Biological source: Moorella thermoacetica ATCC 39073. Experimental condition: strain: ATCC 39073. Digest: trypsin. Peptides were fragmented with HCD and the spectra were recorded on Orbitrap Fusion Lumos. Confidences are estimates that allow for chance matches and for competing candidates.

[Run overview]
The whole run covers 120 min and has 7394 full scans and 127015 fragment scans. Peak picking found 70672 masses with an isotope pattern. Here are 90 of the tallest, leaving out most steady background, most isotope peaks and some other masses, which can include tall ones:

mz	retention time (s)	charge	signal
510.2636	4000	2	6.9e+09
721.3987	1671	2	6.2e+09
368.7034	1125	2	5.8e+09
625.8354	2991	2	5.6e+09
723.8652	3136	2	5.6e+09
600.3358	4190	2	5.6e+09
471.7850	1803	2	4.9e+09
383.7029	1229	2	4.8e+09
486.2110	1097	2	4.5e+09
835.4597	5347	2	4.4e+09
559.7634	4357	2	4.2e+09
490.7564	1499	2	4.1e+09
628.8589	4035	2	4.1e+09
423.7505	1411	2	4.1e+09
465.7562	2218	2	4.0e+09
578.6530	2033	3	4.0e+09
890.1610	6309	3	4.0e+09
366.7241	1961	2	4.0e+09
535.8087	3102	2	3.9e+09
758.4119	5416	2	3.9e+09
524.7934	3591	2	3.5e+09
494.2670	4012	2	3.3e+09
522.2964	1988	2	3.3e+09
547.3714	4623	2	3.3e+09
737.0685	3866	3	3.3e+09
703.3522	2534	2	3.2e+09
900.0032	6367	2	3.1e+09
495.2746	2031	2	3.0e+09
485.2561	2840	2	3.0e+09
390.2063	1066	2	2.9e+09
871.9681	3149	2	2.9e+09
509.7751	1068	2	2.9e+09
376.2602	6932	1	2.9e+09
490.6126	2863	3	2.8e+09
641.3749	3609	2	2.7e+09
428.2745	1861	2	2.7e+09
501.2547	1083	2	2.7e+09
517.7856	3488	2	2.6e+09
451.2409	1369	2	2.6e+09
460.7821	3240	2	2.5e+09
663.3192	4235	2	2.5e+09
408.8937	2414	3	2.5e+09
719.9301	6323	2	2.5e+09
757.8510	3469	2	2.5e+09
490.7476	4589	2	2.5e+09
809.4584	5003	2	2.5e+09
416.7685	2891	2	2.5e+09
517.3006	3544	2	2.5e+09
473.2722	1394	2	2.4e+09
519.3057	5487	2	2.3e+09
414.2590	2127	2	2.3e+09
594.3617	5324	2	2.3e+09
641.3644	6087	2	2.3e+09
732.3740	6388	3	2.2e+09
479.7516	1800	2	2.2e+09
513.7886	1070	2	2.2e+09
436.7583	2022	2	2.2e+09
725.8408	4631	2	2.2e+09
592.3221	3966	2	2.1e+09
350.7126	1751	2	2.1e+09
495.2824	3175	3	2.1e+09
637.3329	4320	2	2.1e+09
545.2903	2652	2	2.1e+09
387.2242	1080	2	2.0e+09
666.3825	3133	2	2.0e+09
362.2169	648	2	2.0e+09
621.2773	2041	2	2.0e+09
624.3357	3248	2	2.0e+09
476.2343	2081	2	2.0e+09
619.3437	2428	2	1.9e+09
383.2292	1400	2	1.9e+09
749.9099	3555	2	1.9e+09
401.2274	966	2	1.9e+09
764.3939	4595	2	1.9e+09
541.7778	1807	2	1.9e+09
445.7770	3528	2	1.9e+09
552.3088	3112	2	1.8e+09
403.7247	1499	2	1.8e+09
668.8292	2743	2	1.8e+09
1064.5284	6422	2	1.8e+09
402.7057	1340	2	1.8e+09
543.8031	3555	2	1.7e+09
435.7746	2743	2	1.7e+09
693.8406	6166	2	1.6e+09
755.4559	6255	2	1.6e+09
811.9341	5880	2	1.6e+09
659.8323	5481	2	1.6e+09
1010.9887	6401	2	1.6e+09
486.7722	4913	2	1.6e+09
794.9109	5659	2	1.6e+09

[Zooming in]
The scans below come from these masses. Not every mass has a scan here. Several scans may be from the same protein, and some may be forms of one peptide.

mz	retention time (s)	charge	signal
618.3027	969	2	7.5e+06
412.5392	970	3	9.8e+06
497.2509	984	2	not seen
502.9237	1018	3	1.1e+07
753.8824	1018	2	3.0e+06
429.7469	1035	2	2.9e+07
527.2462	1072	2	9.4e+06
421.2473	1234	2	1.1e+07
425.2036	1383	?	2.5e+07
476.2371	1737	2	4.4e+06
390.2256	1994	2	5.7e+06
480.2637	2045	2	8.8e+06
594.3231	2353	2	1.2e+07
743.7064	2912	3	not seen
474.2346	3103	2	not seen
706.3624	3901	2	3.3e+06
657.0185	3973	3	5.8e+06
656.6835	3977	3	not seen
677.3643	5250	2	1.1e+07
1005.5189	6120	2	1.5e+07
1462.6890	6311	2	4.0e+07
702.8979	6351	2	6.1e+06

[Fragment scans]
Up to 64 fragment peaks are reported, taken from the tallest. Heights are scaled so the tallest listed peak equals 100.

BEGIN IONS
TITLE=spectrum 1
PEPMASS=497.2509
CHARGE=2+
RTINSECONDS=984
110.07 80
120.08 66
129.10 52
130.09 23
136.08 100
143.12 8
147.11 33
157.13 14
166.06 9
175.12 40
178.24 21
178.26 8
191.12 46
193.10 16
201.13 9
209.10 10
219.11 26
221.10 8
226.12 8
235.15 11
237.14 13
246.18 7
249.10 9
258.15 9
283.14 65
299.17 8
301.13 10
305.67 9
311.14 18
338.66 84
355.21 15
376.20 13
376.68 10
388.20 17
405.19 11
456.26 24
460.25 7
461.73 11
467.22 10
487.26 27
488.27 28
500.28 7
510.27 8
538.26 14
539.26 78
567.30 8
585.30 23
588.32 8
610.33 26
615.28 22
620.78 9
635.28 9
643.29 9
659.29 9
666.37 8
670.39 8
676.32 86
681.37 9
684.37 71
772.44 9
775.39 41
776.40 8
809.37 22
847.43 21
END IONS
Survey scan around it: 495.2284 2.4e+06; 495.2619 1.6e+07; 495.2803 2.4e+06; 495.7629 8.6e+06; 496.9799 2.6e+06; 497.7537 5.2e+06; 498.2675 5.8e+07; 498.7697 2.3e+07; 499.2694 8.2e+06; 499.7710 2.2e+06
Possible identities:
- AFVHYNSR (prob. 0.99)
Source protein: NAD-dependent epimerase/dehydratase (Moth_0751, Q2RKH0)
Peak assignments:
y1 +R 175.12
y3 +NS 376.20
y4 +Y 539.26
y5 +H 676.32
y5(2+) 338.66
y6 +V 775.39
y6(2+) 388.20
y7(2+) +F 461.73
b2 +AF 219.11
y5-NH3 659.29
a2 191.12
internal VH 237.14
internal HY 301.13
imm. H 110.07
imm. F 120.08
imm. Y 136.08
Probable co-eluting peptide: FYVETHAK, charge 2, m/z 497.75; its peaks: y1 147.11, b2 311.14, y3 355.21, y4 456.26, y5 585.30, y6 684.37, y7 847.43

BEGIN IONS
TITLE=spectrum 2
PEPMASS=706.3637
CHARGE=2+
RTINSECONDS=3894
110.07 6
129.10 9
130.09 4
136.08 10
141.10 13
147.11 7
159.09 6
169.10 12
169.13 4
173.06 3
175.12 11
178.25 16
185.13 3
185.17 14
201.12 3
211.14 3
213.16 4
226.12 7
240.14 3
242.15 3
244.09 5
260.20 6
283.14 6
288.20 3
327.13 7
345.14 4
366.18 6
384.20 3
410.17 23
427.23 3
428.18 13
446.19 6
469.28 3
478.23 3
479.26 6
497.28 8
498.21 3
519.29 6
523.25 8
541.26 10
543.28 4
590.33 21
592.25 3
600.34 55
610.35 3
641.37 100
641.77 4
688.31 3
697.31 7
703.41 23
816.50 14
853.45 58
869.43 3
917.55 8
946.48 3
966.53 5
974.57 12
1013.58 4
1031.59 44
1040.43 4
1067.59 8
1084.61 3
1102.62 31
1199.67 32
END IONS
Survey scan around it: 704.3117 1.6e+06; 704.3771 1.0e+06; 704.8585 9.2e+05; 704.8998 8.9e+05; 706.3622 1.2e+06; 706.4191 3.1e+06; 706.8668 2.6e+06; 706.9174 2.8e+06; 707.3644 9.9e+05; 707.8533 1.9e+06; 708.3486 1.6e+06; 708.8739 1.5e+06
Possible identities: unknown
Several fragments fit a peptide of similar m/z: VLPAGGTLIASGISR, charge 2, m/z 706.42; its peaks: y1 175.12, b2 213.16, y5 519.29, y6 590.33, y7 703.41, y8 816.50, y10 974.57, y11 1031.59, y12 1102.62, y13 1199.67

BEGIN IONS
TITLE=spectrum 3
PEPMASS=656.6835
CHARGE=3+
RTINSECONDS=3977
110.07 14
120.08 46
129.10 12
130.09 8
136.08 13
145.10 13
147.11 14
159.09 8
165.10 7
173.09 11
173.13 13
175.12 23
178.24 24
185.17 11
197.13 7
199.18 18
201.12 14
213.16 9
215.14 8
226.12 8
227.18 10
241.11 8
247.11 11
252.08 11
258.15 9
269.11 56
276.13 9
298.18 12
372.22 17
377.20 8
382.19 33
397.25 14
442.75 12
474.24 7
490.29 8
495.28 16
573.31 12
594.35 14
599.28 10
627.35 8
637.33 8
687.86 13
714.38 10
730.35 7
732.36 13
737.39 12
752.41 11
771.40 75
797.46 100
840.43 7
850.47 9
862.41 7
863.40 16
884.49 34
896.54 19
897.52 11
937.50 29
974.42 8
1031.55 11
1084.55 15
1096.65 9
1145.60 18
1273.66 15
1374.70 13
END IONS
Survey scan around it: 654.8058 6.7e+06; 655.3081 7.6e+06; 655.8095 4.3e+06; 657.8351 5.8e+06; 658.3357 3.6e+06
Possible identities:
- MHILVTGAGGFIGSHLTEK (prob. 0.99)
Source protein: NAD-dependent epimerase/dehydratase (Moth_0751, Q2RKH0)
Peak assignments:
y1 +K 147.11
y3 +TE 377.20
y4 +L 490.29
y5 +H 627.35
y6 +S 714.38
y7 +G 771.40
y8 +I 884.49
y8(2+) 442.75
y9 +F 1031.55
y11 +GG 1145.60
y11(2+) 573.31
y13 +GA 1273.66
y13(2+) 637.33
y14 +T 1374.70
y14(2+) 687.86
y15(2+) +V 737.39
y17(2+) +IL 850.47
b2 +MH 269.11
b3 +I 382.19
b4 +L 495.28
b5 +V 594.35
b7 +TG 752.41
b10 +AGG 937.50
b11 +F 1084.55
y1-H2O 129.10
y1-NH3 130.09
y2-H2O 258.15
a2 241.11
internal VT-CO 173.13
internal LV-CO 185.17
internal LT-H2O 197.13
internal IL-CO 199.18
internal VT 201.12
internal LV 213.16
internal LT 215.14
internal IL 227.18
imm. H 110.07
imm. F 120.08

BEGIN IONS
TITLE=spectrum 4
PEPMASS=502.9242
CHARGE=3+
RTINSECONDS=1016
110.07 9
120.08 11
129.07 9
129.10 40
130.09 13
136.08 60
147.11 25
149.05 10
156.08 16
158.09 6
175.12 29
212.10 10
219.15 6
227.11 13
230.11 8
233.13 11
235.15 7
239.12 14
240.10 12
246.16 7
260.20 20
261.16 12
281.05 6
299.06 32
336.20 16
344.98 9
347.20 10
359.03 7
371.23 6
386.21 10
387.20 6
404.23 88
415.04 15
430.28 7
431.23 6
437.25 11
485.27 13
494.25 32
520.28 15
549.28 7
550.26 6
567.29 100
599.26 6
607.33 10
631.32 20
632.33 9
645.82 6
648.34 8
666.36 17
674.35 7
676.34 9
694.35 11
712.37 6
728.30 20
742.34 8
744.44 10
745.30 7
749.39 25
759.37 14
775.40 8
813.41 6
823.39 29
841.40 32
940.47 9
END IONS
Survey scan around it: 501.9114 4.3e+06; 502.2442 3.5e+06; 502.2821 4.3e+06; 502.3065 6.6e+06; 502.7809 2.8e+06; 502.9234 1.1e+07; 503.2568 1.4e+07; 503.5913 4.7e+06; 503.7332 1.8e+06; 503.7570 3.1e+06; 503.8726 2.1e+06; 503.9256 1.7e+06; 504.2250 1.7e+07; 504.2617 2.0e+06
Possible identities:
- VVHTSTSEVYGTAR (prob. 0.99)
Source protein: NAD-dependent epimerase/dehydratase (Moth_0751, Q2RKH0)
Peak assignments:
y1 +R 175.12
y2 +A 246.16
y3 +T 347.20
y4 +G 404.23
y5 +Y 567.29
y6 +V 666.36
b3 +VVH 336.20
b4 +T 437.25
b7 +STS 712.37
b8 +E 841.40
b9 +V 940.47
y1-NH3 158.09
y4-H2O 386.21
y4-NH3 387.20
y5-H2O 549.28
y5-NH3 550.26
b7-H2O 694.35
b8-H2O 823.39
a8 813.41
internal GTA-H2O 212.10
internal GTA 230.11
internal HT 239.12
imm. H 110.07
imm. Y 136.08

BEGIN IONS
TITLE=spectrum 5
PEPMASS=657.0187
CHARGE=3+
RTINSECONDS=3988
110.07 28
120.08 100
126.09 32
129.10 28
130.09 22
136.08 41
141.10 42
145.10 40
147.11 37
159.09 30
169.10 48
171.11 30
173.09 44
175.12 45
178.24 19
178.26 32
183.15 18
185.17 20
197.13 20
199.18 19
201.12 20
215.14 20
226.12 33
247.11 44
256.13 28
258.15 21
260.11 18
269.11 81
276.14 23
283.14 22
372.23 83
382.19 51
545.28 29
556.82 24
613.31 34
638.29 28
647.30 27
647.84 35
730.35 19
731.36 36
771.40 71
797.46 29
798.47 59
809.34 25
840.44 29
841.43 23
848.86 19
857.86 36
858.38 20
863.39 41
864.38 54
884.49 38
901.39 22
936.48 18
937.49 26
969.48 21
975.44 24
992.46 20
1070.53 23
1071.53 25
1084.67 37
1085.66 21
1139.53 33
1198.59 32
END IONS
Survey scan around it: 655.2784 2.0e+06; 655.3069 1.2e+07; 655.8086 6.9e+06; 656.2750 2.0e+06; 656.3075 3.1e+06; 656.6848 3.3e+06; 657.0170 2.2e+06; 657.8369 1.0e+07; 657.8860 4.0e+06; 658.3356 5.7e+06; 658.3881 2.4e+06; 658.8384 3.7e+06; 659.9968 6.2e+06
Possible identities:
- MHILVTGAGGFIGSHLTEK at M+1 (prob. 0.90)
Source protein: NAD-dependent epimerase/dehydratase (Moth_0751, Q2RKH0)
Peak assignments:
y1 +K 147.11
y7 771.40
y8 +I 884.49
b2 +MH 269.11
b3 +I 382.19
b10 937.49
y1-H2O 129.10
y1-NH3 130.09
y2-H2O 258.15
y10-NH3 1071.53
imm. H 110.07
imm. F 120.08

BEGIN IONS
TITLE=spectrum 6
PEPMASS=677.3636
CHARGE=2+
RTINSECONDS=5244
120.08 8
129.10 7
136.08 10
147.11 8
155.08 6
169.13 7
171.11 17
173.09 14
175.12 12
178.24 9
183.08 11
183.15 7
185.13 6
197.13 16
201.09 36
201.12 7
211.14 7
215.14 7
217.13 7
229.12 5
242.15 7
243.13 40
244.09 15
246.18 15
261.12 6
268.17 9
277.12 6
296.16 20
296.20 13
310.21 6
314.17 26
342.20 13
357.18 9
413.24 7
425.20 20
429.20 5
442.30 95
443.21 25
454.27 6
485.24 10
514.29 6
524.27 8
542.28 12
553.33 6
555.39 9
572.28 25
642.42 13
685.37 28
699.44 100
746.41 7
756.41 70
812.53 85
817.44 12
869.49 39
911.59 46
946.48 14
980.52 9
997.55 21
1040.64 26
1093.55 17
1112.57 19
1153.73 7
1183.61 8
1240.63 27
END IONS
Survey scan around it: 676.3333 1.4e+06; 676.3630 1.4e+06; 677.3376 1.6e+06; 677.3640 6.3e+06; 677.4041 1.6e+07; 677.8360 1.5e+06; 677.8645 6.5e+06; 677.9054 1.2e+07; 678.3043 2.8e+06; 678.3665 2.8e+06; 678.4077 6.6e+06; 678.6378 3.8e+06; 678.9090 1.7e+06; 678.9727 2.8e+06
Possible identities:
- IGADQLALSFYR (prob. 0.99)
Source protein: NAD-dependent epimerase/dehydratase (Moth_0751, Q2RKH0)
Peak assignments:
y1 +R 175.12
y4 +SFY 572.28
y5 +L 685.37
y6 +A 756.41
y8 +QL 997.55
y9 +D 1112.57
y10 +A 1183.61
y11 +G 1240.63
b2 +IG 171.11
b3 +A 242.15
b4 +D 357.18
y8-NH3 980.52
internal GAD 244.09
imm. F 120.08
imm. Y 136.08
Probable co-eluting peptide: EALEVLGSLPVVK, charge 2, m/z 677.40; its peaks: y1 147.11, b2 201.09, y2 246.18, b3 314.17, y4 442.30, b4 443.21, b5 542.28, y5 555.39, y6 642.42, y7 699.44, y8 812.53, y9 911.59, y10 1040.64, y11 1153.73

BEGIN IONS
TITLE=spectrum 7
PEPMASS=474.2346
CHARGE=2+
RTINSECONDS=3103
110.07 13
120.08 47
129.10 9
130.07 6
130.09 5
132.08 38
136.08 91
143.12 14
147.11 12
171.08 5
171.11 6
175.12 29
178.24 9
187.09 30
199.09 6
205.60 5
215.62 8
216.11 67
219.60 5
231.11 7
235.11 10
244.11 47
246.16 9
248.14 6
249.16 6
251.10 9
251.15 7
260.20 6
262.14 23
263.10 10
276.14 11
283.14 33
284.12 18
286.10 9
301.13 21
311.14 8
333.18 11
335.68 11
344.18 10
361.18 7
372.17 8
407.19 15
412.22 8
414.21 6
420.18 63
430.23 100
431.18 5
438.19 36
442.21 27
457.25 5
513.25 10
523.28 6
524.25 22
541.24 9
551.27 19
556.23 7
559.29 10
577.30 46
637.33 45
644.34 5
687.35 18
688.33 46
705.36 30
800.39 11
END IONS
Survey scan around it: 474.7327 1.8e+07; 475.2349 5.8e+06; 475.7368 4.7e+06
Possible identities:
- FYLYADR (prob. 0.99)
Source protein: ResB-like protein (Moth_2199, Q2RGF1)
Peak assignments:
y1 +R 175.12
y3 +AD 361.18
y4 +Y 524.25
y5 +L 637.33
y6 +Y 800.39
b2 +FY 311.14
a2 283.14
imm. F 120.08
imm. Y 136.08
Probable co-eluting peptide: GWQFPADK, charge 2, m/z 474.73; its peaks: y1 147.11, b2 244.11, y2 262.14, y3 333.18, b3 372.17, y4 430.23, y5 577.30, y6 705.36

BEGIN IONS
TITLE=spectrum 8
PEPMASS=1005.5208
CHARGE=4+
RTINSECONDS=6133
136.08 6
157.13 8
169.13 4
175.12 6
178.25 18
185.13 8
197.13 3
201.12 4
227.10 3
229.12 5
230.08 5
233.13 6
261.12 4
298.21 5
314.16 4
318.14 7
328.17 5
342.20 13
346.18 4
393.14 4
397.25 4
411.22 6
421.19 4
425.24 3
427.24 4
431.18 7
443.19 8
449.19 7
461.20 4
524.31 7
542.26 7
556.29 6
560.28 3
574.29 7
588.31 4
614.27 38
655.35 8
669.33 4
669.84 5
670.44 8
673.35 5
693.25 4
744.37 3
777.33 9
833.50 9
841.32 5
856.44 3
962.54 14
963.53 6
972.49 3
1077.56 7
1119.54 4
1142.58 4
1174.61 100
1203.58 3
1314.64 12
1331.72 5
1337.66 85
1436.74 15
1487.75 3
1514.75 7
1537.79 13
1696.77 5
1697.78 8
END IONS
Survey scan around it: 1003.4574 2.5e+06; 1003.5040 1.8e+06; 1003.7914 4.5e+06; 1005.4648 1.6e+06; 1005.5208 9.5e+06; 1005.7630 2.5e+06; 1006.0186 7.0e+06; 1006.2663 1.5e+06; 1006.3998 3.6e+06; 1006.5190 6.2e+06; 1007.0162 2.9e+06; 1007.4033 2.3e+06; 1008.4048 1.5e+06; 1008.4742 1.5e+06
Possible identities:
- VGYILMQGTRVANYSVTRLGEPVSLGDGLEVTFTGYR (prob. 0.60)
- something unlisted (prob. 0.40)
Source protein: ResB-like protein (Moth_2199, Q2RGF1), if the peptide is right
Peak assignments:
y1 +R 175.12
y6 744.37
y8 +EV 972.49
y10 +GL 1142.58
y12 +GD 1314.64
y14 +SL 1514.75
y22-H2O(2+) 1174.61
internal GDG 230.08
internal PVSL 397.25
imm. Y 136.08
Probable co-eluting peptide: LDLMTVYPDEYPVTVVR, charge 2, m/z 1005.52; its peaks: b2 229.12, b3 342.20, b5 574.29, y8 962.54, y9 1077.56, y12 1436.74, y13 1537.79

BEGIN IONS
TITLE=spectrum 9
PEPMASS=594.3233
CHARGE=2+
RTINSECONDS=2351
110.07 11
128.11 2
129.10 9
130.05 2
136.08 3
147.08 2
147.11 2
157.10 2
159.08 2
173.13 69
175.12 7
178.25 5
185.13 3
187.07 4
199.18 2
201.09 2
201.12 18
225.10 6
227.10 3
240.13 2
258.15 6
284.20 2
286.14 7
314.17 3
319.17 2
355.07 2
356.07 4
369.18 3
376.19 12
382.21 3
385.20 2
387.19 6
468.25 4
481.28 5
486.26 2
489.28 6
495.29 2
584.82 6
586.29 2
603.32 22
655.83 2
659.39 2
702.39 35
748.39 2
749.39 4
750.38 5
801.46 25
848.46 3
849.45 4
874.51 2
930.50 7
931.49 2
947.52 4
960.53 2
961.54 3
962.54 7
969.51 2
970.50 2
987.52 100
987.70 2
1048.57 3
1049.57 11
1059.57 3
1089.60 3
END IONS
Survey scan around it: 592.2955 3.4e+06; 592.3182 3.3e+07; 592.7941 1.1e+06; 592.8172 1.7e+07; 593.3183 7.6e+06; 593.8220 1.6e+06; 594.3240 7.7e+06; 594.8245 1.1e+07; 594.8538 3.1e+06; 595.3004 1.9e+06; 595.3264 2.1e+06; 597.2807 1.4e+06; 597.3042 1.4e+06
Possible identities:
- TVGEVVNIGSGR (prob. 0.99)
Source protein: NAD-dependent epimerase/dehydratase (Moth_0751, Q2RKH0)
Peak assignments:
y1 +R 175.12
y3 +SG 319.17
y4 +G 376.19
y5 +I 489.28
y6 +N 603.32
y7 +V 702.39
y8 +V 801.46
y9 +E 930.50
y10 +G 987.52
b2 +TV 201.12
b3 +G 258.15
b4 +E 387.19
b5 +V 486.26
y6-NH3 586.29
y10-H2O 969.51
y10-NH3 970.50
b3-H2O 240.13
b4-H2O 369.18
b5-H2O 468.25
a2 173.13
internal VG-CO 129.10
internal VG 157.10
internal GE-CO 159.08
internal GE 187.07
internal VGE 286.14

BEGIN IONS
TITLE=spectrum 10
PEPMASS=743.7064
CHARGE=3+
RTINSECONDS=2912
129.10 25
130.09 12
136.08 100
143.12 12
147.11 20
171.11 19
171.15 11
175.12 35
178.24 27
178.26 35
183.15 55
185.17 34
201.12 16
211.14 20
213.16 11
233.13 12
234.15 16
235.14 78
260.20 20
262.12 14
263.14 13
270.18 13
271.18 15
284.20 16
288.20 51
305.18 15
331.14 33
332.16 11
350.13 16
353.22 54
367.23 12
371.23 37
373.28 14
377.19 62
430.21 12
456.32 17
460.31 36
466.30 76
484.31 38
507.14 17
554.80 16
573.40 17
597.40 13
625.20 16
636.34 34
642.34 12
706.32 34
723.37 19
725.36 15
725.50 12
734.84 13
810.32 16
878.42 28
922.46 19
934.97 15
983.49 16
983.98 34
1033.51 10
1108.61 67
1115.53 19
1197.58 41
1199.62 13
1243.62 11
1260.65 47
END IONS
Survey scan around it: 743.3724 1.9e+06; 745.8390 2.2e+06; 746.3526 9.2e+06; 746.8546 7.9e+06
Possible identities:
- YVPIDENHPLQAQSPYAASK at M+1 (prob. 0.99)
Source protein: NAD-dependent epimerase/dehydratase (Moth_0751, Q2RKH0)
Peak assignments:
y1 +K 147.11
y2 +S 234.15
y3 +A 305.18
y6 +PYA 636.34
y7 +S 723.37
y9 +AQ 922.46
y12 +PLQ 1260.65
y16(2+) 878.42
y17(2+) +I 934.97
y18(2+) +P 983.49
b2 +YV 263.14
y1-H2O 129.10
y1-NH3 130.09
y10-NH3 1033.51
y12-NH3 1243.62
a2 235.14
internal PIDENH 706.32
imm. Y 136.08

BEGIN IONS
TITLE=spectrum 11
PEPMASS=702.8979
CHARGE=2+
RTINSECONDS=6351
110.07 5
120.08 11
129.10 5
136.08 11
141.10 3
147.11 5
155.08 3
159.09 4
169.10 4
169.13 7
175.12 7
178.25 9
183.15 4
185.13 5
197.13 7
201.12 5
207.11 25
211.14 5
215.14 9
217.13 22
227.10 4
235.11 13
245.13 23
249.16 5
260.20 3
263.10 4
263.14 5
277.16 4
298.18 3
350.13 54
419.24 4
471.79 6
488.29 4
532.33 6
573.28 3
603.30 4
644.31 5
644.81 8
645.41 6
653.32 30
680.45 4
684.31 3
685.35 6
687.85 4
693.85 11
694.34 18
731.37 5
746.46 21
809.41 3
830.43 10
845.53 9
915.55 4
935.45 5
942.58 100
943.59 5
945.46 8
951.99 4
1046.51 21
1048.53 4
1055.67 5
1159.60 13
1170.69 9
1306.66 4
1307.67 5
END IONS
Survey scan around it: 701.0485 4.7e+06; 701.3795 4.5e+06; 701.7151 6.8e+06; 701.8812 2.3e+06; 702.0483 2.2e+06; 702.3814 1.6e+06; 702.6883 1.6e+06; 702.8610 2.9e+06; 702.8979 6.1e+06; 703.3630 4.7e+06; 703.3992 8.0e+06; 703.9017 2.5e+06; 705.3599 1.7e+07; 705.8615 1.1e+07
Possible identities:
- SFDLPVTIIRPF (prob. 0.99)
Source protein: NAD-dependent epimerase/dehydratase (Moth_0751, Q2RKH0)
Peak assignments:
y2 +PF 263.14
y3 +R 419.24
y4 +I 532.33
y5 +I 645.41
y6 +T 746.46
y7 +V 845.53
y8 +P 942.58
y8(2+) 471.79
y9 +L 1055.67
y10 +D 1170.69
b2 +SF 235.11
b3 +D 350.13
y2-H2O 245.13
a2 207.11
internal PV-CO 169.13
internal LP-CO 183.15
internal PV 197.13
internal VT 201.12
internal LP 211.14
internal TI 215.14
internal FD 263.10
internal PVT 298.18
imm. F 120.08

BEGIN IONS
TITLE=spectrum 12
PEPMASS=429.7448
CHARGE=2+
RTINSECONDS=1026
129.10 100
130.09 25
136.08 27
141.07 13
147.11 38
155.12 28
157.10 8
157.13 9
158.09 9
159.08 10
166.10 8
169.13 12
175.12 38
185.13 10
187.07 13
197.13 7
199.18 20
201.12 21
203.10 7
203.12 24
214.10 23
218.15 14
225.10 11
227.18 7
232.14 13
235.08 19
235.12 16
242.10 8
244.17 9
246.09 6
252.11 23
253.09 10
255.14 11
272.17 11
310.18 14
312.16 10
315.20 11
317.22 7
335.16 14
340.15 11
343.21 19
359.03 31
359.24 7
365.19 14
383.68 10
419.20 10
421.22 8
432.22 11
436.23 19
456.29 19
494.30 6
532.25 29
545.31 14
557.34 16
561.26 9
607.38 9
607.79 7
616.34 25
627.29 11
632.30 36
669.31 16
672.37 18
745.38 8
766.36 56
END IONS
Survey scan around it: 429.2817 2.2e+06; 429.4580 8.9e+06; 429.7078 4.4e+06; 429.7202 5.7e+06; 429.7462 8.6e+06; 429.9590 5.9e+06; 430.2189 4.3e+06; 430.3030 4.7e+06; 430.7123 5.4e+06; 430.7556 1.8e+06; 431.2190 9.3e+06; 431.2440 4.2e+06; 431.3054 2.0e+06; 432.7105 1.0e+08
Possible identities:
- NHLALYK (prob. 0.99)
Source protein: NAD-dependent epimerase/dehydratase (Moth_0751, Q2RKH0)
Peak assignments:
y1 +K 147.11
y2 +Y 310.18
y4 +AL 494.30
y5 +L 607.38
b2 +NH 252.11
b3 +L 365.19
b4 +A 436.23
y1-H2O 129.10
y1-NH3 130.09
b2-NH3 235.08
b4-NH3 419.20
imm. Y 136.08
Probable co-eluting peptide: ADDTLAPR, charge 2, m/z 429.72; its peaks: y1 175.12, b2 187.07, y2 272.17, y3 343.21, y4 456.29, y5 557.34, y6 672.37

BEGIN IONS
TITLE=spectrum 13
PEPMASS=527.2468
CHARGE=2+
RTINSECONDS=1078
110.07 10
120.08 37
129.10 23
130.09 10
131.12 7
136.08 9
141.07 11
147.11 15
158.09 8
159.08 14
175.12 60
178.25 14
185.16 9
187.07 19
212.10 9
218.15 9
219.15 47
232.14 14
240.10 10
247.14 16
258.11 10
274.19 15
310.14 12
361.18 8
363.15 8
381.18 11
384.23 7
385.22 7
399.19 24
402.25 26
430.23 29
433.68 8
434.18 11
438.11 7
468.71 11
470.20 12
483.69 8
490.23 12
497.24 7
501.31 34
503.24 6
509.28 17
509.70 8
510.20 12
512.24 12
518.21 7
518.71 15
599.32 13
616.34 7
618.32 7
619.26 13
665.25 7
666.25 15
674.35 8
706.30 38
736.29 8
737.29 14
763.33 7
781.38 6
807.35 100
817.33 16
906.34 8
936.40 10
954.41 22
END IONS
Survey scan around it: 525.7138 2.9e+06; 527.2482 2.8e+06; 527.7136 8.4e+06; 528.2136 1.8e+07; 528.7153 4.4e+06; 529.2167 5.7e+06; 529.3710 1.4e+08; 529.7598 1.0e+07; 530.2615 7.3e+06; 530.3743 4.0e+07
Possible identities:
- VFTSEEEGR (prob. 0.99)
Source protein: ResB-like protein (Moth_2199, Q2RGF1)
Peak assignments:
y1 +R 175.12
y2 +G 232.14
y3 +E 361.18
y4 +E 490.23
y5(2+) +E 310.14
y6 +S 706.30
y7 +T 807.35
y8 +F 954.41
b2 +VF 247.14
y1-NH3 158.09
y8-H2O 936.40
y8-H2O(2+) 468.71
a2 219.15
internal EG-CO 159.08
internal EG 187.07
imm. F 120.08

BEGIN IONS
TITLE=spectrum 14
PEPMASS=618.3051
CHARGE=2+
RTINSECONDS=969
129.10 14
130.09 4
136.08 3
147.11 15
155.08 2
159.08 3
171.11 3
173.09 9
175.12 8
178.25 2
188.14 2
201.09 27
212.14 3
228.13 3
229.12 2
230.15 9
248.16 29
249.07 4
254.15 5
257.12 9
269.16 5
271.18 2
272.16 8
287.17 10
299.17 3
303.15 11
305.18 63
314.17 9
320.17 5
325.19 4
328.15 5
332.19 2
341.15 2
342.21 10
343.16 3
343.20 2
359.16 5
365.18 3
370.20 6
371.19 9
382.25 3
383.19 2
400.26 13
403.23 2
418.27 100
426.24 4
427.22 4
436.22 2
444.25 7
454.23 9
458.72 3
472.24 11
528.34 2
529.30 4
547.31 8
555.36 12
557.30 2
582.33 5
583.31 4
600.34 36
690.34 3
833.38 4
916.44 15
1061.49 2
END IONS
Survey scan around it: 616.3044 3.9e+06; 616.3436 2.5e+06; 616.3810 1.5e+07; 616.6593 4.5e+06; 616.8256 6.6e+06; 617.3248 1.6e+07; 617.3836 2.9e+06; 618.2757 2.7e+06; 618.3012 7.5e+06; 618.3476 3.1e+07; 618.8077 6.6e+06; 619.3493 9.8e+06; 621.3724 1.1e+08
Possible identities:
- YRPEASEVER (prob. 0.90)
Source protein: NAD-dependent epimerase/dehydratase (Moth_0751, Q2RKH0)
Peak assignments:
y1 +R 175.12
y3 +VE 403.23
y6 +ASE 690.34
y8 +PE 916.44
y8(2+) 458.72
b2 +YR 320.17
b7 833.38
b9 +VE 1061.49
b2-NH3 303.15
imm. Y 136.08

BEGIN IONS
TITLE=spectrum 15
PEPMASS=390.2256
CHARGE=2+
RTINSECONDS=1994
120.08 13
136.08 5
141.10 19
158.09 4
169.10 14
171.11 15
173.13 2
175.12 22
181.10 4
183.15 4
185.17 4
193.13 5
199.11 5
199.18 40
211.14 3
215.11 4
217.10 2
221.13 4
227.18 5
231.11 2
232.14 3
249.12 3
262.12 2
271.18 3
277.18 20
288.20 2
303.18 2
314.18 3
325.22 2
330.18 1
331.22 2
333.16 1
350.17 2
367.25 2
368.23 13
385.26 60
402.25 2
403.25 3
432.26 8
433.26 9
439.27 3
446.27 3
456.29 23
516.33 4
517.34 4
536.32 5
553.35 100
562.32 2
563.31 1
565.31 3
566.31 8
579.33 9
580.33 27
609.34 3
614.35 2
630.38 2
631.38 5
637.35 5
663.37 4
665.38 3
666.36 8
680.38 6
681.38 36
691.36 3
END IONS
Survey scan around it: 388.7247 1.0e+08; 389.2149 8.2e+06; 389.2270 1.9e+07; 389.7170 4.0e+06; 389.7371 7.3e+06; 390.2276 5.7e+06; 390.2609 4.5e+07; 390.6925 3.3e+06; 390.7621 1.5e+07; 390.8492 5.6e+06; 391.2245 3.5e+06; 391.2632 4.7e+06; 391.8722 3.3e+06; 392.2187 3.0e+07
Possible identities:
- LGYASLR (prob. 0.90)
Source protein: Cobalt ABC transporter CbiQ, permease subunit (Moth_1220, Q2RJ55)
Peak assignments:
y1 +R 175.12
y2 +L 288.20
y4 +AS 446.27
y5 +Y 609.34
y6 +G 666.36
b2 +LG 171.11
y1-NH3 158.09
y2-NH3 271.18
imm. Y 136.08

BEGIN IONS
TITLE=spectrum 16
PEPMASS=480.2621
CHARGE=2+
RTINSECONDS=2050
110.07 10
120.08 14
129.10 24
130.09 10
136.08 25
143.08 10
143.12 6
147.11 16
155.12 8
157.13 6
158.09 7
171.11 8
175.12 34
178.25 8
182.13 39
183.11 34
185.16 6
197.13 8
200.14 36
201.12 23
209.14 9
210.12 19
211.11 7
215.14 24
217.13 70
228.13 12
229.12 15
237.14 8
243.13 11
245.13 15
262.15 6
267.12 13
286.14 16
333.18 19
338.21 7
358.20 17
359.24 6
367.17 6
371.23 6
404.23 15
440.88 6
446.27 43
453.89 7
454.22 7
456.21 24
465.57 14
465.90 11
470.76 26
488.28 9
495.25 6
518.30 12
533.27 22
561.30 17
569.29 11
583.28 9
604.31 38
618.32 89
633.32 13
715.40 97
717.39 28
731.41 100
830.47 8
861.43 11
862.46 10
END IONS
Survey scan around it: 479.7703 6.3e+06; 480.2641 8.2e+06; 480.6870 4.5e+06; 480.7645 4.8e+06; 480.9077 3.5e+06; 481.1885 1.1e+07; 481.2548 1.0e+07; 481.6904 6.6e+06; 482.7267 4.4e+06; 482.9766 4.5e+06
Possible identities:
- ELLAEATGR (prob. 0.99)
Source protein: ResB-like protein (Moth_2199, Q2RGF1)
Peak assignments:
y1 +R 175.12
y4 +ATG 404.23
y5 +E 533.27
y6 +A 604.31
y7 +L 717.39
y8 +L 830.47
b2 +EL 243.13
y1-NH3 158.09
b3-H2O 338.21
a2 215.14
Probable co-eluting peptide: QVLGDIASR, charge 2, m/z 479.77; its peaks: b2 228.13, y2 262.15, y4 446.27, y5 561.30, y6 618.32, y7 731.41

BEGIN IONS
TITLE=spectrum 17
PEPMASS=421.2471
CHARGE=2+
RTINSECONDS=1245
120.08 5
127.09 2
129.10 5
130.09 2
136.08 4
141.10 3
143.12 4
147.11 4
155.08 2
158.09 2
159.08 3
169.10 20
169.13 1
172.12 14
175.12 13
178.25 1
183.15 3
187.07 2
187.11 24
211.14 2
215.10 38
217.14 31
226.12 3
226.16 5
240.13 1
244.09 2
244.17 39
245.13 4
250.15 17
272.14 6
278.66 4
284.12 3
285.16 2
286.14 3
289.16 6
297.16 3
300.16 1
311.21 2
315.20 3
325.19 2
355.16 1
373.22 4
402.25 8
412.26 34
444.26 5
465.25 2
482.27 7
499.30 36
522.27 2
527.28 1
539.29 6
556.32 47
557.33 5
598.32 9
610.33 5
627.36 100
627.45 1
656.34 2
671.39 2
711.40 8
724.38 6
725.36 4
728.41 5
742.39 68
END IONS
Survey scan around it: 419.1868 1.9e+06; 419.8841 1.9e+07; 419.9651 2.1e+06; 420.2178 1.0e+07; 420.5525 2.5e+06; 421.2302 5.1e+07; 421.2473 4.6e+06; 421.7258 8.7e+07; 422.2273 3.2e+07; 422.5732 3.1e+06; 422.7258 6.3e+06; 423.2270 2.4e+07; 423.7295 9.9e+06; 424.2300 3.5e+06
Possible identities:
- LGNLAPTR (prob. 0.80)
- something unlisted (prob. 0.20)
Source protein: NAD-dependent epimerase/dehydratase (Moth_0751, Q2RKH0), if the peptide is right
Peak assignments:
y1 +R 175.12
y3 +PT 373.22
y4 +A 444.26
y6 +NL 671.39
y7 +G 728.41
b3 +LGN 285.16
y1-NH3 158.09
a2 143.12
Probable co-eluting peptide: VDAGPLNR, charge 2, m/z 421.23; its peaks: b2 215.10, b3 286.14, y2 289.16, y3 402.25, y4 499.30, y5 556.32, y6 627.36, y7 742.39

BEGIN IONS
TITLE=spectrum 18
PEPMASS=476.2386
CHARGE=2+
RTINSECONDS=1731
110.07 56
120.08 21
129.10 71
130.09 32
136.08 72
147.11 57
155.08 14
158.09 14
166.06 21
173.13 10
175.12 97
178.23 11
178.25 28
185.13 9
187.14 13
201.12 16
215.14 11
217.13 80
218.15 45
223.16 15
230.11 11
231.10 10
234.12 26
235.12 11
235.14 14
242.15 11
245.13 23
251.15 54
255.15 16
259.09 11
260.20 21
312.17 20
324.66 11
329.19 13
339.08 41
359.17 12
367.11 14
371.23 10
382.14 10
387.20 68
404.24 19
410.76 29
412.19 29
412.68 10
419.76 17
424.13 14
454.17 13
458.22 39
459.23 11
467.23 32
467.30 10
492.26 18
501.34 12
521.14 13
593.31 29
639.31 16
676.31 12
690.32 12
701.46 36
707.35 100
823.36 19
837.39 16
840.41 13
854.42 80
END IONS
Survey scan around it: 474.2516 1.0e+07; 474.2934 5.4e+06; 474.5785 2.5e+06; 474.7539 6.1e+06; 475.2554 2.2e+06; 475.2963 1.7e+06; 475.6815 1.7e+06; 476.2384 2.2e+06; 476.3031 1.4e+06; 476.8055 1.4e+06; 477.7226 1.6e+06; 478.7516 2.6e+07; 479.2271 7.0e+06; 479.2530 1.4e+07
Possible identities:
- PFNTYGPR (prob. 0.99)
Source protein: NAD-dependent epimerase/dehydratase (Moth_0751, Q2RKH0)
Peak assignments:
y1 +R 175.12
y3 +GP 329.19
y4 +Y 492.26
y5 +T 593.31
y6 +N 707.35
y7 +F 854.42
b2 +PF 245.13
b3 +N 359.17
y1-NH3 158.09
y2-NH3 255.15
y3-NH3 312.17
y6-NH3 690.32
y7-NH3 837.39
a2 217.13
imm. F 120.08
imm. Y 136.08

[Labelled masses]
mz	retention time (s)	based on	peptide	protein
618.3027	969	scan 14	YRPEASEVER	NAD-dependent epimerase/dehydratase (Q2RKH0)
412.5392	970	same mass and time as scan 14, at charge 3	YRPEASEVER	NAD-dependent epimerase/dehydratase (Q2RKH0)
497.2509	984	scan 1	AFVHYNSR	NAD-dependent epimerase/dehydratase (Q2RKH0)
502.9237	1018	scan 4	VVHTSTSEVYGTAR	NAD-dependent epimerase/dehydratase (Q2RKH0)
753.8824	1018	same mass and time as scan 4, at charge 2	VVHTSTSEVYGTAR	NAD-dependent epimerase/dehydratase (Q2RKH0)
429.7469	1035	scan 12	NHLALYK	NAD-dependent epimerase/dehydratase (Q2RKH0)
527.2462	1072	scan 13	VFTSEEEGR	ResB-like protein (Q2RGF1)
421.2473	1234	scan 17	LGNLAPTR (uncertain)	NAD-dependent epimerase/dehydratase (Q2RKH0), if the peptide is right
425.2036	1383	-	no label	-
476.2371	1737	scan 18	PFNTYGPR	NAD-dependent epimerase/dehydratase (Q2RKH0)
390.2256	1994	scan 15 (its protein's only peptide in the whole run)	LGYASLR	Cobalt ABC transporter CbiQ, permease subunit (Q2RJ55) (rests on one peptide)
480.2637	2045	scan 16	ELLAEATGR	ResB-like protein (Q2RGF1)
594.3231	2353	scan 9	TVGEVVNIGSGR	NAD-dependent epimerase/dehydratase (Q2RKH0)
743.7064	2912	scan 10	YVPIDENHPLQAQSPYAASK at M+1	NAD-dependent epimerase/dehydratase (Q2RKH0)
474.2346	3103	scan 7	FYLYADR	ResB-like protein (Q2RGF1)
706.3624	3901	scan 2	no label	-
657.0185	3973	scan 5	MHILVTGAGGFIGSHLTEK at M+1	NAD-dependent epimerase/dehydratase (Q2RKH0)
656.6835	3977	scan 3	MHILVTGAGGFIGSHLTEK	NAD-dependent epimerase/dehydratase (Q2RKH0)
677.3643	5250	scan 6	IGADQLALSFYR	NAD-dependent epimerase/dehydratase (Q2RKH0)
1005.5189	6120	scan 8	VGYILMQGTRVANYSVTRLGEPVSLGDGLEVTFTGYR (uncertain)	ResB-like protein (Q2RGF1), if the peptide is right
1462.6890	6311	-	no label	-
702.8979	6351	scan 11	SFDLPVTIIRPF	NAD-dependent epimerase/dehydratase (Q2RKH0)

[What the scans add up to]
- Scans 1, 3, 4, 5, 6, 9, 10, 11, 12, 14 and 18: 10 peptides of NAD-dependent epimerase/dehydratase (Moth_0751, Q2RKH0). These scans cover residues 1-19, 29-36, 116-179, 230-241, 269-278 and 311-317 of its 323 residues. Scan 17 may belong here too.
- Scans 7, 13 and 16: 3 peptides of ResB-like protein (Moth_2199, Q2RGF1). These scans cover residues 127-142 and 415-423 of its 423 residues. Scan 8 may belong here too.